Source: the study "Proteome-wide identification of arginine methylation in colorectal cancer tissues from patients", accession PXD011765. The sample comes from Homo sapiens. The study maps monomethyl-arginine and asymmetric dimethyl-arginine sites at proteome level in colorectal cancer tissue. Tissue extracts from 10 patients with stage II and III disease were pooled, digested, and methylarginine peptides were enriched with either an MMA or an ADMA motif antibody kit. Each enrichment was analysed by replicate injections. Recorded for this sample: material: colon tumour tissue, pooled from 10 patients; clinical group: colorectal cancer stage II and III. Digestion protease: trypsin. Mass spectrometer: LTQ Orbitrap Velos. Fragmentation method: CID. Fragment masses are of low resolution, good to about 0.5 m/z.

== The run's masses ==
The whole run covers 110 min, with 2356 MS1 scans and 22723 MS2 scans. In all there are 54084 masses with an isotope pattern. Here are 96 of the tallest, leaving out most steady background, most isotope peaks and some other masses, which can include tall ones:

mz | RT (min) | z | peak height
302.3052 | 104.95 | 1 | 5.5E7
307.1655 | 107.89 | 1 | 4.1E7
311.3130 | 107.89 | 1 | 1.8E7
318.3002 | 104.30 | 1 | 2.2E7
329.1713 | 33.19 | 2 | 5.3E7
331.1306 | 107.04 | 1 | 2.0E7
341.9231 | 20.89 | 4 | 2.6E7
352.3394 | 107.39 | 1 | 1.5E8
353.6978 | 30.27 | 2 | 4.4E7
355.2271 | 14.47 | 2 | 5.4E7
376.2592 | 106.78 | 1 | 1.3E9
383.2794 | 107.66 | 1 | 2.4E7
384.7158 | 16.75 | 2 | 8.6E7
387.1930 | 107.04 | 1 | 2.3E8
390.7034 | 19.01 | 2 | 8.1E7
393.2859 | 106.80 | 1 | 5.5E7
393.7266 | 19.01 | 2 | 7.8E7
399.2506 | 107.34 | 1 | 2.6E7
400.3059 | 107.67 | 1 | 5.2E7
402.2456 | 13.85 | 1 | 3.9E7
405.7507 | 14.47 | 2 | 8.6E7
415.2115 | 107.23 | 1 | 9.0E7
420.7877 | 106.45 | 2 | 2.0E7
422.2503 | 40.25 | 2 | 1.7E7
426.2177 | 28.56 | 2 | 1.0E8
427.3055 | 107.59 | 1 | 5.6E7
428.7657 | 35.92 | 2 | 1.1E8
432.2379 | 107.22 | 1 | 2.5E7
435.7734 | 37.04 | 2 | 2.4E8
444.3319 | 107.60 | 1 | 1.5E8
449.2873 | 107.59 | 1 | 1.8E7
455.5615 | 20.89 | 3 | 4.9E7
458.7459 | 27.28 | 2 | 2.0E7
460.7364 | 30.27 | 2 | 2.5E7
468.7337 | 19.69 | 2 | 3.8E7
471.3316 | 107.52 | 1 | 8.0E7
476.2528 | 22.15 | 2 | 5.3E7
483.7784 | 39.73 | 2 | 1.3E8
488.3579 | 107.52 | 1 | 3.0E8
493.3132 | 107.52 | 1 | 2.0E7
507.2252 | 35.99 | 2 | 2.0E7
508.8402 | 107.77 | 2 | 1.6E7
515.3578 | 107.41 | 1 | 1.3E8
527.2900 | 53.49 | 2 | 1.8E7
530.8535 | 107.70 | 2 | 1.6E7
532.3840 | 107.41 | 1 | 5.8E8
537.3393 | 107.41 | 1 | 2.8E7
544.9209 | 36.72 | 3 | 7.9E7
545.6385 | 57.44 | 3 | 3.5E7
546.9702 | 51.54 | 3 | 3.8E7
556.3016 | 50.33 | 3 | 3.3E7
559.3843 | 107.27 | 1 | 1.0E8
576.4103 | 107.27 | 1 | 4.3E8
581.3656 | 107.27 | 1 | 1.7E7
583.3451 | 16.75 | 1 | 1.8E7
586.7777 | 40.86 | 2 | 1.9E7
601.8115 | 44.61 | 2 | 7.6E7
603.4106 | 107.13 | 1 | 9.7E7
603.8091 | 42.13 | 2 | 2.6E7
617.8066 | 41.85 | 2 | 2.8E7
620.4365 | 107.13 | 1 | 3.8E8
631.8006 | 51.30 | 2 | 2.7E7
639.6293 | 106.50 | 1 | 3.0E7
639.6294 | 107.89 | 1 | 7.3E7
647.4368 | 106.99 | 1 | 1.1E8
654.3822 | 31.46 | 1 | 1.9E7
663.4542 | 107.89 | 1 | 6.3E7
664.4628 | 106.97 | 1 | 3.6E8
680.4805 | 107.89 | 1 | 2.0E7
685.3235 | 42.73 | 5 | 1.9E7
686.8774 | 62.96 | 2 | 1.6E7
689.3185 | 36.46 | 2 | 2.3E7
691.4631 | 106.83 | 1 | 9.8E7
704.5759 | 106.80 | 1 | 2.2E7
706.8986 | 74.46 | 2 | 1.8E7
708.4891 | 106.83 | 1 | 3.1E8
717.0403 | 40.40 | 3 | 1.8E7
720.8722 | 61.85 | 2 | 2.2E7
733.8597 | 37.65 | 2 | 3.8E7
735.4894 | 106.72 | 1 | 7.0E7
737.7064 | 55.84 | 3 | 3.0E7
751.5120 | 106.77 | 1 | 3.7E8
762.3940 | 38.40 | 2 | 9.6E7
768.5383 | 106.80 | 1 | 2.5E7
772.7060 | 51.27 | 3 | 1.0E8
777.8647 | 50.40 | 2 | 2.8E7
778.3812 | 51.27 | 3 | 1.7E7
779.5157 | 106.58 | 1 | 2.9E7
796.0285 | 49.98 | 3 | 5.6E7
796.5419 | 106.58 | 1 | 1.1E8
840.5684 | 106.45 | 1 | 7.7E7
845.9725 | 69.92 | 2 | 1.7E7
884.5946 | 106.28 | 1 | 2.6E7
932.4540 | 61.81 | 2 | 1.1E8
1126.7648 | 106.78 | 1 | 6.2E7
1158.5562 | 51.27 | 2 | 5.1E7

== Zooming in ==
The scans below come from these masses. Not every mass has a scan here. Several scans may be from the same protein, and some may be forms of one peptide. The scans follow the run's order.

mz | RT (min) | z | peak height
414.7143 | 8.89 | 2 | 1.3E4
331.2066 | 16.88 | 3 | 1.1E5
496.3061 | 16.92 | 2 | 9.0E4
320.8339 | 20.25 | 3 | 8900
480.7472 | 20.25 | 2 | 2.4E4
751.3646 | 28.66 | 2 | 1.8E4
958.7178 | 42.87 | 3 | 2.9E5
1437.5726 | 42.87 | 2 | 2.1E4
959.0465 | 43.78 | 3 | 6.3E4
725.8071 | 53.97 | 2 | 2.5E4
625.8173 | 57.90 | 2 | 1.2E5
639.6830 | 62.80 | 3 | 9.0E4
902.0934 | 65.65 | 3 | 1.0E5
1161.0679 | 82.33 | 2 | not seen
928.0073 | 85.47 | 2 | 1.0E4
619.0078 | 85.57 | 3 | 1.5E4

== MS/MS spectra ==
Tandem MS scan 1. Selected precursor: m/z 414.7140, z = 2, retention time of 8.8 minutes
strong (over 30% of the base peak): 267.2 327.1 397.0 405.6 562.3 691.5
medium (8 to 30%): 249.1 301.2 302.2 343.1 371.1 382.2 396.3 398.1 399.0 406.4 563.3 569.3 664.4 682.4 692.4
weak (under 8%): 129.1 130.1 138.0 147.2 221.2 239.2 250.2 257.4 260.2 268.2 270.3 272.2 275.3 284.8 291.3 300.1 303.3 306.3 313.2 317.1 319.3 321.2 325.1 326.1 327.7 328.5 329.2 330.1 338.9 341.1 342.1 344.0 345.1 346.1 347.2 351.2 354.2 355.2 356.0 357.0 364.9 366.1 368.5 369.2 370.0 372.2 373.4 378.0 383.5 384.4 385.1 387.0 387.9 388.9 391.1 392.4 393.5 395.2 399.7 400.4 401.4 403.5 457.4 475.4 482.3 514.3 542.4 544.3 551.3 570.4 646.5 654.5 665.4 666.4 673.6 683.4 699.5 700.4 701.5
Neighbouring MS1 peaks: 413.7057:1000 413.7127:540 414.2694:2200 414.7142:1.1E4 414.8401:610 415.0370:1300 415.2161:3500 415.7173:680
Rank 1: HESGASIK
Assignment confidence: medium
Source protein: Heterogeneous nuclear ribonucleoprotein K (HNRNPK, P61978), if the peptide is right
Annotation:
y1 +K 147.2
y2 +I 260.2
y5 +GAS 475.4
y6 +S 562.3
y7 +E 691.5
b2 +HE 267.2
b3 +S 354.2
b5 +GA 482.3
b6 +S 569.3
b7 +I 682.4
y5-H2O 457.4
y6-H2O 544.3
b2-H2O 249.1
b6-H2O 551.3
b7-H2O 664.4
a2 239.2
prec-H2O++ 405.6
y6 13C 563.3
b6 13C 570.4
b7-H2O 13C 665.4
b7 13C 683.4
y7 13C 692.4

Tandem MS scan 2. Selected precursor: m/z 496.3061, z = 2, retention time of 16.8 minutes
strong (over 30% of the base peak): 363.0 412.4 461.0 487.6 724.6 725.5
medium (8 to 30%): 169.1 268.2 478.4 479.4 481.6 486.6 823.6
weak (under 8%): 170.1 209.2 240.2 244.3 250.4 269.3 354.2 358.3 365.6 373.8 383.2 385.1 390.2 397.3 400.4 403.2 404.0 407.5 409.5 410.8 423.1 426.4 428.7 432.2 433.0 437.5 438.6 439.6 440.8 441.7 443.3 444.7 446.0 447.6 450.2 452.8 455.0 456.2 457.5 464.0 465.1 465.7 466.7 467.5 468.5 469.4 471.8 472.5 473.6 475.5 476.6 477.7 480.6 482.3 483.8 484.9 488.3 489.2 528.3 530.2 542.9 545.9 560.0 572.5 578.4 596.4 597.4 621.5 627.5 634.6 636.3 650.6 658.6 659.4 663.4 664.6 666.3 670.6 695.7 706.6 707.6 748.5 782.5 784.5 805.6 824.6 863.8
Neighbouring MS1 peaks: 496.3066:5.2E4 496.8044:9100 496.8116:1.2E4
Rank 1: APVPVR[Methyl]GGPK
Assignment confidence: high
Source protein: Interleukin enhancer-binding factor 3 (ILF3, Q12906)
Annotation:
y2 +PK 244.3
y4 +GG 358.3
y6 +VR[Methyl] 627.5
y7 +P 724.6
y7++ 363.0
y8 +V 823.6
y8++ 412.4
y9++ +P 461.0
b2 +AP 169.1
b3 +V 268.2
b8 748.5
a3 240.2
prec-H2O++ 487.6
y7 13C 725.5
y8 13C 824.6

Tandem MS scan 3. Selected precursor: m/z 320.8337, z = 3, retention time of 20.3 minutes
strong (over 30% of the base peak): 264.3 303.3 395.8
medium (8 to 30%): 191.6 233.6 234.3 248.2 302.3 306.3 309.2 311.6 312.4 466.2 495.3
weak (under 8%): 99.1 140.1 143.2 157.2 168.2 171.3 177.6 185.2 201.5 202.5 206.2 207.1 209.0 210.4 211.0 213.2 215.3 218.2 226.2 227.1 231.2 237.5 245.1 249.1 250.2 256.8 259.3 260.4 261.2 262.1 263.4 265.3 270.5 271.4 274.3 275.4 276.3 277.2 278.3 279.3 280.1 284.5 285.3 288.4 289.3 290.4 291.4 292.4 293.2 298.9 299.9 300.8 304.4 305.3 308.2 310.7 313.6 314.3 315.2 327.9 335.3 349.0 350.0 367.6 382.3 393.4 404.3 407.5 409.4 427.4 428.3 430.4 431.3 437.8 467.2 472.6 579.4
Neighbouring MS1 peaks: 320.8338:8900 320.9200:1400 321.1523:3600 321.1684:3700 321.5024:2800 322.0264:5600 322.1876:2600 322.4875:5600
Rank 1: R[Methyl]GGPLMC[Carbamidomethyl]R
Assignment confidence: high
Source protein: RNA-binding protein 33 (RBM33, Q96EV2)
Annotation:
y2 +C[Carbamidomethyl]R 335.3
y3 +M 466.2
y3++ 233.6
y7++ 395.8
b3 +R[Methyl]GG 285.3
b4 +P 382.3
b4++ 191.6
b5 +L 495.3
b5++ 248.2
y3 13C 467.2

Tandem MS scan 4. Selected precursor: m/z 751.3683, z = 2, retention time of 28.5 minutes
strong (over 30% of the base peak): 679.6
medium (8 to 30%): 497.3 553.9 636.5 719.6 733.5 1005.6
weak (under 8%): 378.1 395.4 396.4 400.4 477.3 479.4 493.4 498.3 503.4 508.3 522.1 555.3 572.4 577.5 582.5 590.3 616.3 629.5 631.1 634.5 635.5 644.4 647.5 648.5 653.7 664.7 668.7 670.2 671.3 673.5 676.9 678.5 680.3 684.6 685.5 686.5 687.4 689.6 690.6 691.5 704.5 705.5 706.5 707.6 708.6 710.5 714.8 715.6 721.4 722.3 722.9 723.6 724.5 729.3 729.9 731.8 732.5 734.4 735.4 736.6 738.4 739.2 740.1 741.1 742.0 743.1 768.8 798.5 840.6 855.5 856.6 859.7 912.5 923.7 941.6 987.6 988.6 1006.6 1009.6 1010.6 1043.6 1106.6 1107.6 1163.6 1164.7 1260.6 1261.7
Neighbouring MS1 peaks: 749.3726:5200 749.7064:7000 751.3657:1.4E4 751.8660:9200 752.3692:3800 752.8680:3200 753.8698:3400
Rank 1: SGPPGPPGGPGM[Oxidation]PPGGR[Methyl]
Assignment confidence: high
Source protein: Far upstream element-binding protein 2 (KHSRP, Q92945)
Annotation:
y5 497.3
y8 +PGM[Oxidation] 798.5
y9 +G 855.5
y11 +PG 1009.6
y12 +P 1106.6
y12++ 553.9
y14 +PG 1260.6
y14++ 631.1
y15++ +P 679.6
b7 590.3
b8 +G 647.5
b9 +G 704.5
b12 +PGM[Oxidation] 1005.6
b7-H2O 572.4
b9-H2O 686.5
b12-H2O 987.6
y5 13C 498.3
b8 13C 648.5
y9 13C 856.6
b12-H2O 13C 988.6
b12 13C 1006.6
y11 13C 1010.6
y12 13C 1107.6
y14 13C 1261.7

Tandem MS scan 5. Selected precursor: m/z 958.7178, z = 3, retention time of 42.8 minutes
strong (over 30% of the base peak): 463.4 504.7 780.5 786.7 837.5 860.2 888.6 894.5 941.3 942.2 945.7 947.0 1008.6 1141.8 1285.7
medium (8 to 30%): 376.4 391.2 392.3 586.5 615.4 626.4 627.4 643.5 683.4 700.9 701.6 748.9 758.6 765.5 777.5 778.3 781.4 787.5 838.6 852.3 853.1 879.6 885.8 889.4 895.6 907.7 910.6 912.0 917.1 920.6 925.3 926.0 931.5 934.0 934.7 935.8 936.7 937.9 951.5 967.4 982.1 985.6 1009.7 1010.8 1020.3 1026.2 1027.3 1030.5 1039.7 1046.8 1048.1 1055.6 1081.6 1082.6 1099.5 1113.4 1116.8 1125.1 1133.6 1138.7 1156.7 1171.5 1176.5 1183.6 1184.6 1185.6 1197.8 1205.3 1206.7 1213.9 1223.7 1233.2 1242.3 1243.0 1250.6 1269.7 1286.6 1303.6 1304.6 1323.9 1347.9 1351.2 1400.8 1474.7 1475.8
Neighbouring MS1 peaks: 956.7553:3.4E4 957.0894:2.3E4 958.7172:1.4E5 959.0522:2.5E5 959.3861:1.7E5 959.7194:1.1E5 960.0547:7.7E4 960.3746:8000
Rank 1: GGGGYGGSGDGYNGFGNDGGYGGGGPGYSGGSR
Assignment confidence: high
Source protein: Heterogeneous nuclear ribonucleoprotein A1 (HNRNPA1, P09651)
Annotation:
y4 376.4
y5 +S 463.4
y6 +Y 626.4
y7 +G 683.4
y8 +P 780.5
y9 +G 837.5
y10 +G 894.5
y11 +G 951.5
y12 +G 1008.6
y13 +Y 1171.5
y13++ 586.5
y15 +GG 1285.7
y16++ +D 700.9
y18++ +GN 786.7
y19++ +F 860.2
y20++ +G 888.6
y21++ +N 945.7
y22++ +Y 1027.3
y23++ +G 1055.6
y25++ +GD 1141.8
y27++ +GS 1213.9
y28++ +G 1242.3
y29++ +Y 1323.9
b5 392.3
b12 985.6
b13 +N 1099.5
b15 +GF 1303.6
b17 +GN 1474.7
b21++ 934.0
b25++ 1048.1
b27++ +PG 1125.1
b28++ +Y 1206.7
y8 13C 781.4
y9 13C 838.6
y10 13C 895.6
y12 13C 1009.7
b15 13C 1304.6

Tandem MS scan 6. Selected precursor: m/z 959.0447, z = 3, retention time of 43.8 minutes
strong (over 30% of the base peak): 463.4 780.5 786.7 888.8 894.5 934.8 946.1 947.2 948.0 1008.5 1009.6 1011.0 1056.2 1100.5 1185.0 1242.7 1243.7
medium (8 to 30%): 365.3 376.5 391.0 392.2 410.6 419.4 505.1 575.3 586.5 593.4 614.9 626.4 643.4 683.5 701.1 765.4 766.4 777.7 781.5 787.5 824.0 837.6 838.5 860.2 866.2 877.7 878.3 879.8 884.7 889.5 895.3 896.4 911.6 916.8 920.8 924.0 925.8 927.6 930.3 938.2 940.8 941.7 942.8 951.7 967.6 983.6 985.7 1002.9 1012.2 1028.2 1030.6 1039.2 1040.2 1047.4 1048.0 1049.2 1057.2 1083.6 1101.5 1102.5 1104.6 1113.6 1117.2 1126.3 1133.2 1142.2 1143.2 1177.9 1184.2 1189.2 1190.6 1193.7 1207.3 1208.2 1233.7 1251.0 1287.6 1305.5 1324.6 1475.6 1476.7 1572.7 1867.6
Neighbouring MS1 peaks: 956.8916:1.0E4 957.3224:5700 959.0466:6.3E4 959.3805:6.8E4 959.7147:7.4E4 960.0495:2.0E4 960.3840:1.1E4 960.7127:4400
Relative to scan 5, the neutral mass is about 0.98 Da heavier. Recurring here: scan 5's y13++, y16++, y18++, y19++, y20++, y21++, y25++ and y28++.
Rank 1: GGGGYGGSGDGYN[Deamidated]GFGNDGGYGGGGPGYSGGSR
Assignment confidence: low
Alternatives: GGGGYGGSGDGYNGFGN[Deamidated]DGGYGGGGPGYSGGSR [low]
The site of the modification is ambiguous.
Source protein: Heterogeneous nuclear ribonucleoprotein A1 (HNRNPA1, P09651)
Annotation (first sequence):
y5 463.4
y6 +Y 626.4
y7 +G 683.5
y8 +P 780.5
y8++ 391.0
y9 +G 837.6
y9++ 419.4
y10 +G 894.5
y12 +GG 1008.5
y13++ +Y 586.5
y14++ +G 614.9
y15++ +G 643.4
y16++ +D 701.1
y18++ +GN 786.7
y19++ +F 860.2
y20++ +G 888.8
y21++ +N[Deamidated] 946.1
y23++ +GY 1056.2
y24++ +D 1113.6
y25++ +G 1142.2
y28++ +GGS 1242.7
b8 593.4
b10 +GD 765.4
b13 +GYN[Deamidated] 1100.5
b17 1475.6
b21++ 934.8
b28++ 1207.3
b8-H2O 575.3
b15-NH3 1287.6
b18-H2O 1572.7
b24-H2O++ 1011.0
y8 13C 781.5
y10 13C 895.3
y12 13C 1009.6
b13 13C 1101.5
b17 13C 1476.7

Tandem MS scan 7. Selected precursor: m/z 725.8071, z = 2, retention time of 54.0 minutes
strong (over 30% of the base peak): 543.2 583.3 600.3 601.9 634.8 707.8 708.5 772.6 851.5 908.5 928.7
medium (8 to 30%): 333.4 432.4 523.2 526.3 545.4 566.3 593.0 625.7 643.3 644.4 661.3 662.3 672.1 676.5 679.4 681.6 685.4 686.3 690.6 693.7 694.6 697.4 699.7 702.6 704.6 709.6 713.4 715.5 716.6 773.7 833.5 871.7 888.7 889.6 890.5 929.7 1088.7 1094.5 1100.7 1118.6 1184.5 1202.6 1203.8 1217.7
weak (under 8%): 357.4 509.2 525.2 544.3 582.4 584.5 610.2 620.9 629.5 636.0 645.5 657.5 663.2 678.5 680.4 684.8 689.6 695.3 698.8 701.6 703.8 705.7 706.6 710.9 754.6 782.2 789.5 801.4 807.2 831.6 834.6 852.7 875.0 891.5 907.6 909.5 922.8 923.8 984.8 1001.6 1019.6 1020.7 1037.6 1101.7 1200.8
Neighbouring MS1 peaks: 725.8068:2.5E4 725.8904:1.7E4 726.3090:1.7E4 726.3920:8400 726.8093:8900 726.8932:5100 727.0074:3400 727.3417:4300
Rank 1: GQGNWGPP[Oxidation]GGEMTF
Assignment confidence: medium
Alternatives: GQGNWGPPGGEM[Oxidation]TF [very low]
The site of the modification is ambiguous.
Source protein: Far upstream element-binding protein 2 (KHSRP, Q92945)
Annotation (first sequence):
y8 851.5
y9 +G 908.5
y10 +W 1094.5
b5 543.2
b6 +G 600.3
b7 +P 697.4
b12 1184.5
y4-H2O 509.2
y5-H2O 566.3
b5-H2O 525.2
b5-NH3 526.3
b6-H2O 582.4
b6-NH3 583.3
b7-H2O 679.4
b5 13C 544.3
b6-NH3 13C 584.5
y8 13C 852.7
y9 13C 909.5

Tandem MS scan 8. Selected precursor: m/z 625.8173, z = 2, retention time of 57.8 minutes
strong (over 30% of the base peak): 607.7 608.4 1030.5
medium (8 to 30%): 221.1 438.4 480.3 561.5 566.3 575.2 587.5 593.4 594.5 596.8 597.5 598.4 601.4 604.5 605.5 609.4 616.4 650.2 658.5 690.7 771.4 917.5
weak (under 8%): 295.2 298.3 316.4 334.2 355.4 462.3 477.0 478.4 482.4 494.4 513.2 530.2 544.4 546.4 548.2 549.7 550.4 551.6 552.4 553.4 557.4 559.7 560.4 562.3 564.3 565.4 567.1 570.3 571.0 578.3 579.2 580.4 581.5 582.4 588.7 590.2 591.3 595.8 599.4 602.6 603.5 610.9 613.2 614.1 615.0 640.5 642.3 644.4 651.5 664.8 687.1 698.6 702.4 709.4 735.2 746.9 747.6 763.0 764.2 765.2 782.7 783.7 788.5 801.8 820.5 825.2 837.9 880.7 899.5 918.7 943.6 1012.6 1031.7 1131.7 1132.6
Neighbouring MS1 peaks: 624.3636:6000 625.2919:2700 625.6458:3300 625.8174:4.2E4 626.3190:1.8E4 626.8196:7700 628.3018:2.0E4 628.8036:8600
Rank 1: GSYGDLGGPIITT
Assignment confidence: high
Source protein: Heterogeneous nuclear ribonucleoprotein K (HNRNPK, P61978)
Annotation:
y2 +TT 221.1
y3 +I 334.2
y5 +PI 544.4
y6 +G 601.4
y7 +G 658.5
y8 +L 771.4
y10 +GD 943.6
b5 480.3
b6 +L 593.4
b7 +G 650.2
b10 +GPI 917.5
b11 +I 1030.5
b12 +T 1131.7
b5-H2O 462.3
b6-H2O 575.2
b10-H2O 899.5
b11-H2O 1012.6
b6 13C 594.5
y6 13C 602.6
b11 13C 1031.7
b12 13C 1132.6

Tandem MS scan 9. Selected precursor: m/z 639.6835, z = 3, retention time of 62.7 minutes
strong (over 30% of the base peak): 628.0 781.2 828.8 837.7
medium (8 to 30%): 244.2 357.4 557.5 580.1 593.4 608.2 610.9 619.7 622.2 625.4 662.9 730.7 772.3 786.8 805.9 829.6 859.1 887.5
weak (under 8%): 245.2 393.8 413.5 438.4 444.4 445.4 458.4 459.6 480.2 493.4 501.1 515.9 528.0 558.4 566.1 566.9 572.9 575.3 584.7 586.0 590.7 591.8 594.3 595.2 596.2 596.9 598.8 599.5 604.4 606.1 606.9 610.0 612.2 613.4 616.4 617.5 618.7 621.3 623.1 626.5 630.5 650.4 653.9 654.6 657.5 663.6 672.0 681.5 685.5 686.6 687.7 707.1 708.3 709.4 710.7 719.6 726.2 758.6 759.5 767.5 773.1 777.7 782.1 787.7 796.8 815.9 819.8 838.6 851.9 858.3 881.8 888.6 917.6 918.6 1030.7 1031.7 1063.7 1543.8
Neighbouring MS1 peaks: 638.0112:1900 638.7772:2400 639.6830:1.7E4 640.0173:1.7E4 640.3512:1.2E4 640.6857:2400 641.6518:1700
Compared with scan 8, the neutral mass is about 666.41 Da heavier. The peaks in common include that scan's b5, b6, b7, b10 and b11.
Rank 1: GSYGDLGGPIITTQVTIPK
Assignment confidence: high
Source protein: Heterogeneous nuclear ribonucleoprotein K (HNRNPK, P61978)
Annotation:
y2 +PK 244.2
y3 +I 357.4
y4 +T 458.4
y6 +QV 685.5
y7 +T 786.8
y9++ +IT 501.1
y11++ +PI 606.1
y13++ +GG 662.9
y14++ +L 719.6
y16++ +GD 805.9
b5 480.2
b6 +L 593.4
b7 +G 650.4
b10 +GPI 917.6
b11 +I 1030.7
b15++ 730.7
b16++ +T 781.2
b17++ +I 837.7
y12-H2O++ 625.4
b13-H2O++ 608.2
b16-H2O++ 772.3
b17-H2O++ 828.8
y5 or y10++ 557.5
b6 13C 594.3
y6 13C 686.6
y7 13C 787.7
b10 13C 918.6
b11 13C 1031.7

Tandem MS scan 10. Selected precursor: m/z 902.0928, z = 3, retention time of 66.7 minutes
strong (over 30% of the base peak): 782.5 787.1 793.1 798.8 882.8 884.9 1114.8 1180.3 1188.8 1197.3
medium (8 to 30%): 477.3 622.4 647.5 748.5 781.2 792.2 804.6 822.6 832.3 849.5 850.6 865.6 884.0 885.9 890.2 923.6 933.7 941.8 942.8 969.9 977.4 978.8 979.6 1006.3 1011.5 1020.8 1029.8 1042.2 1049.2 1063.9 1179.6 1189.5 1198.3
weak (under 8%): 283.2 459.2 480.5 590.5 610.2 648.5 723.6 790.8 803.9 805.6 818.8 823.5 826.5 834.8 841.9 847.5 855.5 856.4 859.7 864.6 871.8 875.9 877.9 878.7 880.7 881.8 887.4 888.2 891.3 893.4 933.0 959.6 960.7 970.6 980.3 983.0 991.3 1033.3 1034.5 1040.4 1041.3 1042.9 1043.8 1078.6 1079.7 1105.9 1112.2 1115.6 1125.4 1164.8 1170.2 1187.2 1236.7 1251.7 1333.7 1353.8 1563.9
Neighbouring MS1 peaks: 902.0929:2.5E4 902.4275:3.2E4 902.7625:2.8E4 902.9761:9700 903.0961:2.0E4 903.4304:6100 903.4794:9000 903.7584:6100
Rank 1: no reliable match

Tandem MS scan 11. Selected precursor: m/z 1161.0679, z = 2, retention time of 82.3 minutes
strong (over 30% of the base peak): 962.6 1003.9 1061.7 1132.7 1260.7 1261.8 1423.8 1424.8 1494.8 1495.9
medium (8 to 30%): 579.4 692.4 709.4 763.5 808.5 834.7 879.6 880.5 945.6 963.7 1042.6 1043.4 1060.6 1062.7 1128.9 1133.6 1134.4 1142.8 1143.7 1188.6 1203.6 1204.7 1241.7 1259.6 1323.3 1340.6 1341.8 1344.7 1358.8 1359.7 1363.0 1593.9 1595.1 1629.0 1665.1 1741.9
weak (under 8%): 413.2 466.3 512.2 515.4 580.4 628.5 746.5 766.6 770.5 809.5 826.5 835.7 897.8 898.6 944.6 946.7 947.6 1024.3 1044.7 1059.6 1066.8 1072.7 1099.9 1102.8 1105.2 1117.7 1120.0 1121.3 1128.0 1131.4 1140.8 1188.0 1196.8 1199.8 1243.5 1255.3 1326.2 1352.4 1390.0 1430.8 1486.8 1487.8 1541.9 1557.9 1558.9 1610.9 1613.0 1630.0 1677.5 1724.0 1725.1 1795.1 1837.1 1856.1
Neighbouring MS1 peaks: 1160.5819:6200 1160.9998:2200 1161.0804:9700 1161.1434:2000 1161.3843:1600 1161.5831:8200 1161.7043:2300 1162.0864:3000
Rank 1: SINPDEAVAYGAAVQAAILM[Oxidation]GDK at M+1
Assignment confidence: fairly high
Source protein: Heat shock 70 kDa protein 1A (HSPA1A, P0DMV8) (or a close relative)
Annotation:
y4 466.3
y5 +L 579.4
y6 +I 692.4
y7 +A 763.5
y8 +A 834.7
y9 +Q 962.6
y10 +V 1061.7
y11 +A 1132.7
y12 +A 1203.6
y13 +G 1260.7
y14 +Y 1423.8
y15 +A 1494.8
y16 +V 1593.9
y17 +A 1665.1
y20++ +PDE 1003.9
b8 826.5
b10 +AY 1060.6
b11 +G 1117.7
b12 +A 1188.6
b13 +A 1259.6
b14 +V 1358.8
b15 +Q 1486.8
b16 +A 1557.9
b17 +A 1629.0
b18 +I 1741.9
y7-NH3 746.5
y9-H2O 944.6
y9-NH3 945.6
b7-H2O 709.4
b8-H2O 808.5
b9-H2O 879.6
b10-H2O 1042.6
b10-NH3 1043.4
b13-H2O 1241.7
b17-H2O 1610.9
b18-H2O 1724.0
b19-H2O 1837.1
a6 628.5
y5 13C 580.4
y8 13C 835.7
y9-NH3 13C 946.7
y9 13C 963.7
y10 13C 1062.7
y11 13C 1133.6
y12 13C 1204.7
y13 13C 1261.8
b14 13C 1359.7
y14 13C 1424.8
y15 13C 1495.9
b16 13C 1558.9
y16 13C 1595.1
b17 13C 1630.0
b18-H2O 13C 1725.1

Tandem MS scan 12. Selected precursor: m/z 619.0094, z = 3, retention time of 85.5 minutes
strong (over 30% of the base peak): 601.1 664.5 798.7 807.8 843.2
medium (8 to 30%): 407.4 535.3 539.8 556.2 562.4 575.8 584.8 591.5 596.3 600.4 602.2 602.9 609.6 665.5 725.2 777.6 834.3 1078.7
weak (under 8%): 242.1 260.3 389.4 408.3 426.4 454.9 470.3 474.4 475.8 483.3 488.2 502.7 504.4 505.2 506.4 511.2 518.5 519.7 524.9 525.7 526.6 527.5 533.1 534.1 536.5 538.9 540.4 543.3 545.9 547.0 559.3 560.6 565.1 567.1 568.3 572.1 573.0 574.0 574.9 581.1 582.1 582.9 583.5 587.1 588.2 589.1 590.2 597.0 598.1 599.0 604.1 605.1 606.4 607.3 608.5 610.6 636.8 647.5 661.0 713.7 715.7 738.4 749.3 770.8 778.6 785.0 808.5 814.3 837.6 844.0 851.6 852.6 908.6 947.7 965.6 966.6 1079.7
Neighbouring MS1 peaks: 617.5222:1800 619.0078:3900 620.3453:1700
Rank 1: AVAPSPSGAIGGLLEQFAR[Methyl]
Assignment confidence: high
Source protein: Phosphatidylinositol-3,5-bisphosphate 3-phosphatase MTMR14 (MTMR14, Q8NCE2)
Annotation:
y2 +AR[Methyl] 260.3
y3 +F 407.4
y4 +Q 535.3
y5 +E 664.5
y6 +L 777.6
y16++ 807.8
y17++ +A 843.2
b9 738.4
b10 +I 851.6
b11 +G 908.6
b12 +G 965.6
b13 +L 1078.7
b13++ 539.8
b14++ +L 596.3
b16++ +EQ 725.2
b17++ +F 798.7
b18++ or y17-H2O++ 834.3
y5 13C 665.5
y6 13C 778.6
b10 13C 852.6
b12 13C 966.6
b13 13C 1079.7

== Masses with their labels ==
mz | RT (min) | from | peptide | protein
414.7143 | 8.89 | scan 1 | HESGASIK (uncertain) | HNRNPK, if the peptide is right
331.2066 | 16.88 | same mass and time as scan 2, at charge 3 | APVPVR[Methyl]GGPK | ILF3
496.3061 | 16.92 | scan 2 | APVPVR[Methyl]GGPK | ILF3
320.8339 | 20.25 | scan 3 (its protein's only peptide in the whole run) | R[Methyl]GGPLMC[Carbamidomethyl]R | RBM33 (rests on one peptide)
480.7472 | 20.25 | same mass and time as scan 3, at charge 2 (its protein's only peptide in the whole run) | R[Methyl]GGPLMC[Carbamidomethyl]R | RBM33 (rests on one peptide)
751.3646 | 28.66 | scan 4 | SGPPGPPGGPGM[Oxidation]PPGGR[Methyl] | KHSRP
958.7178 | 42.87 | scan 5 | GGGGYGGSGDGYNGFGNDGGYGGGGPGYSGGSR | HNRNPA1
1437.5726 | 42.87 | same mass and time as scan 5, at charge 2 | GGGGYGGSGDGYNGFGNDGGYGGGGPGYSGGSR | HNRNPA1
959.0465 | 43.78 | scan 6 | GGGGYGGSGDGYN[Deamidated]GFGNDGGYGGGGPGYSGGSR (site uncertain) | HNRNPA1
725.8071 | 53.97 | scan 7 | GQGNWGPP[Oxidation]GGEMTF (site uncertain) | KHSRP
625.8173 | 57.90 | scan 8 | GSYGDLGGPIITT | HNRNPK
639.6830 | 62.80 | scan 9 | GSYGDLGGPIITTQVTIPK | HNRNPK
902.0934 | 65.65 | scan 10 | not assigned | -
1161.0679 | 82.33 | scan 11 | SINPDEAVAYGAAVQAAILM[Oxidation]GDK at M+1 | HSPA1A (or a close relative)
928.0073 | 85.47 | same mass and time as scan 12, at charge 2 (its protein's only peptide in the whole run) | AVAPSPSGAIGGLLEQFAR[Methyl] | MTMR14 (rests on one peptide)
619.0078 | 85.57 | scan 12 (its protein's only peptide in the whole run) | AVAPSPSGAIGGLLEQFAR[Methyl] | MTMR14 (rests on one peptide)

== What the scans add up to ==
- Scans 4 and 7: 2 peptides of Far upstream element-binding protein 2 (KHSRP, Q92945). These scans cover residues 395-411 and 416-429 of its 711 residues.
- Scans 8 and 9: 2 peptides of Heterogeneous nuclear ribonucleoprotein K (HNRNPK, P61978). These scans cover residues 378-396 of its 463 residues. Scan 1 may belong here too.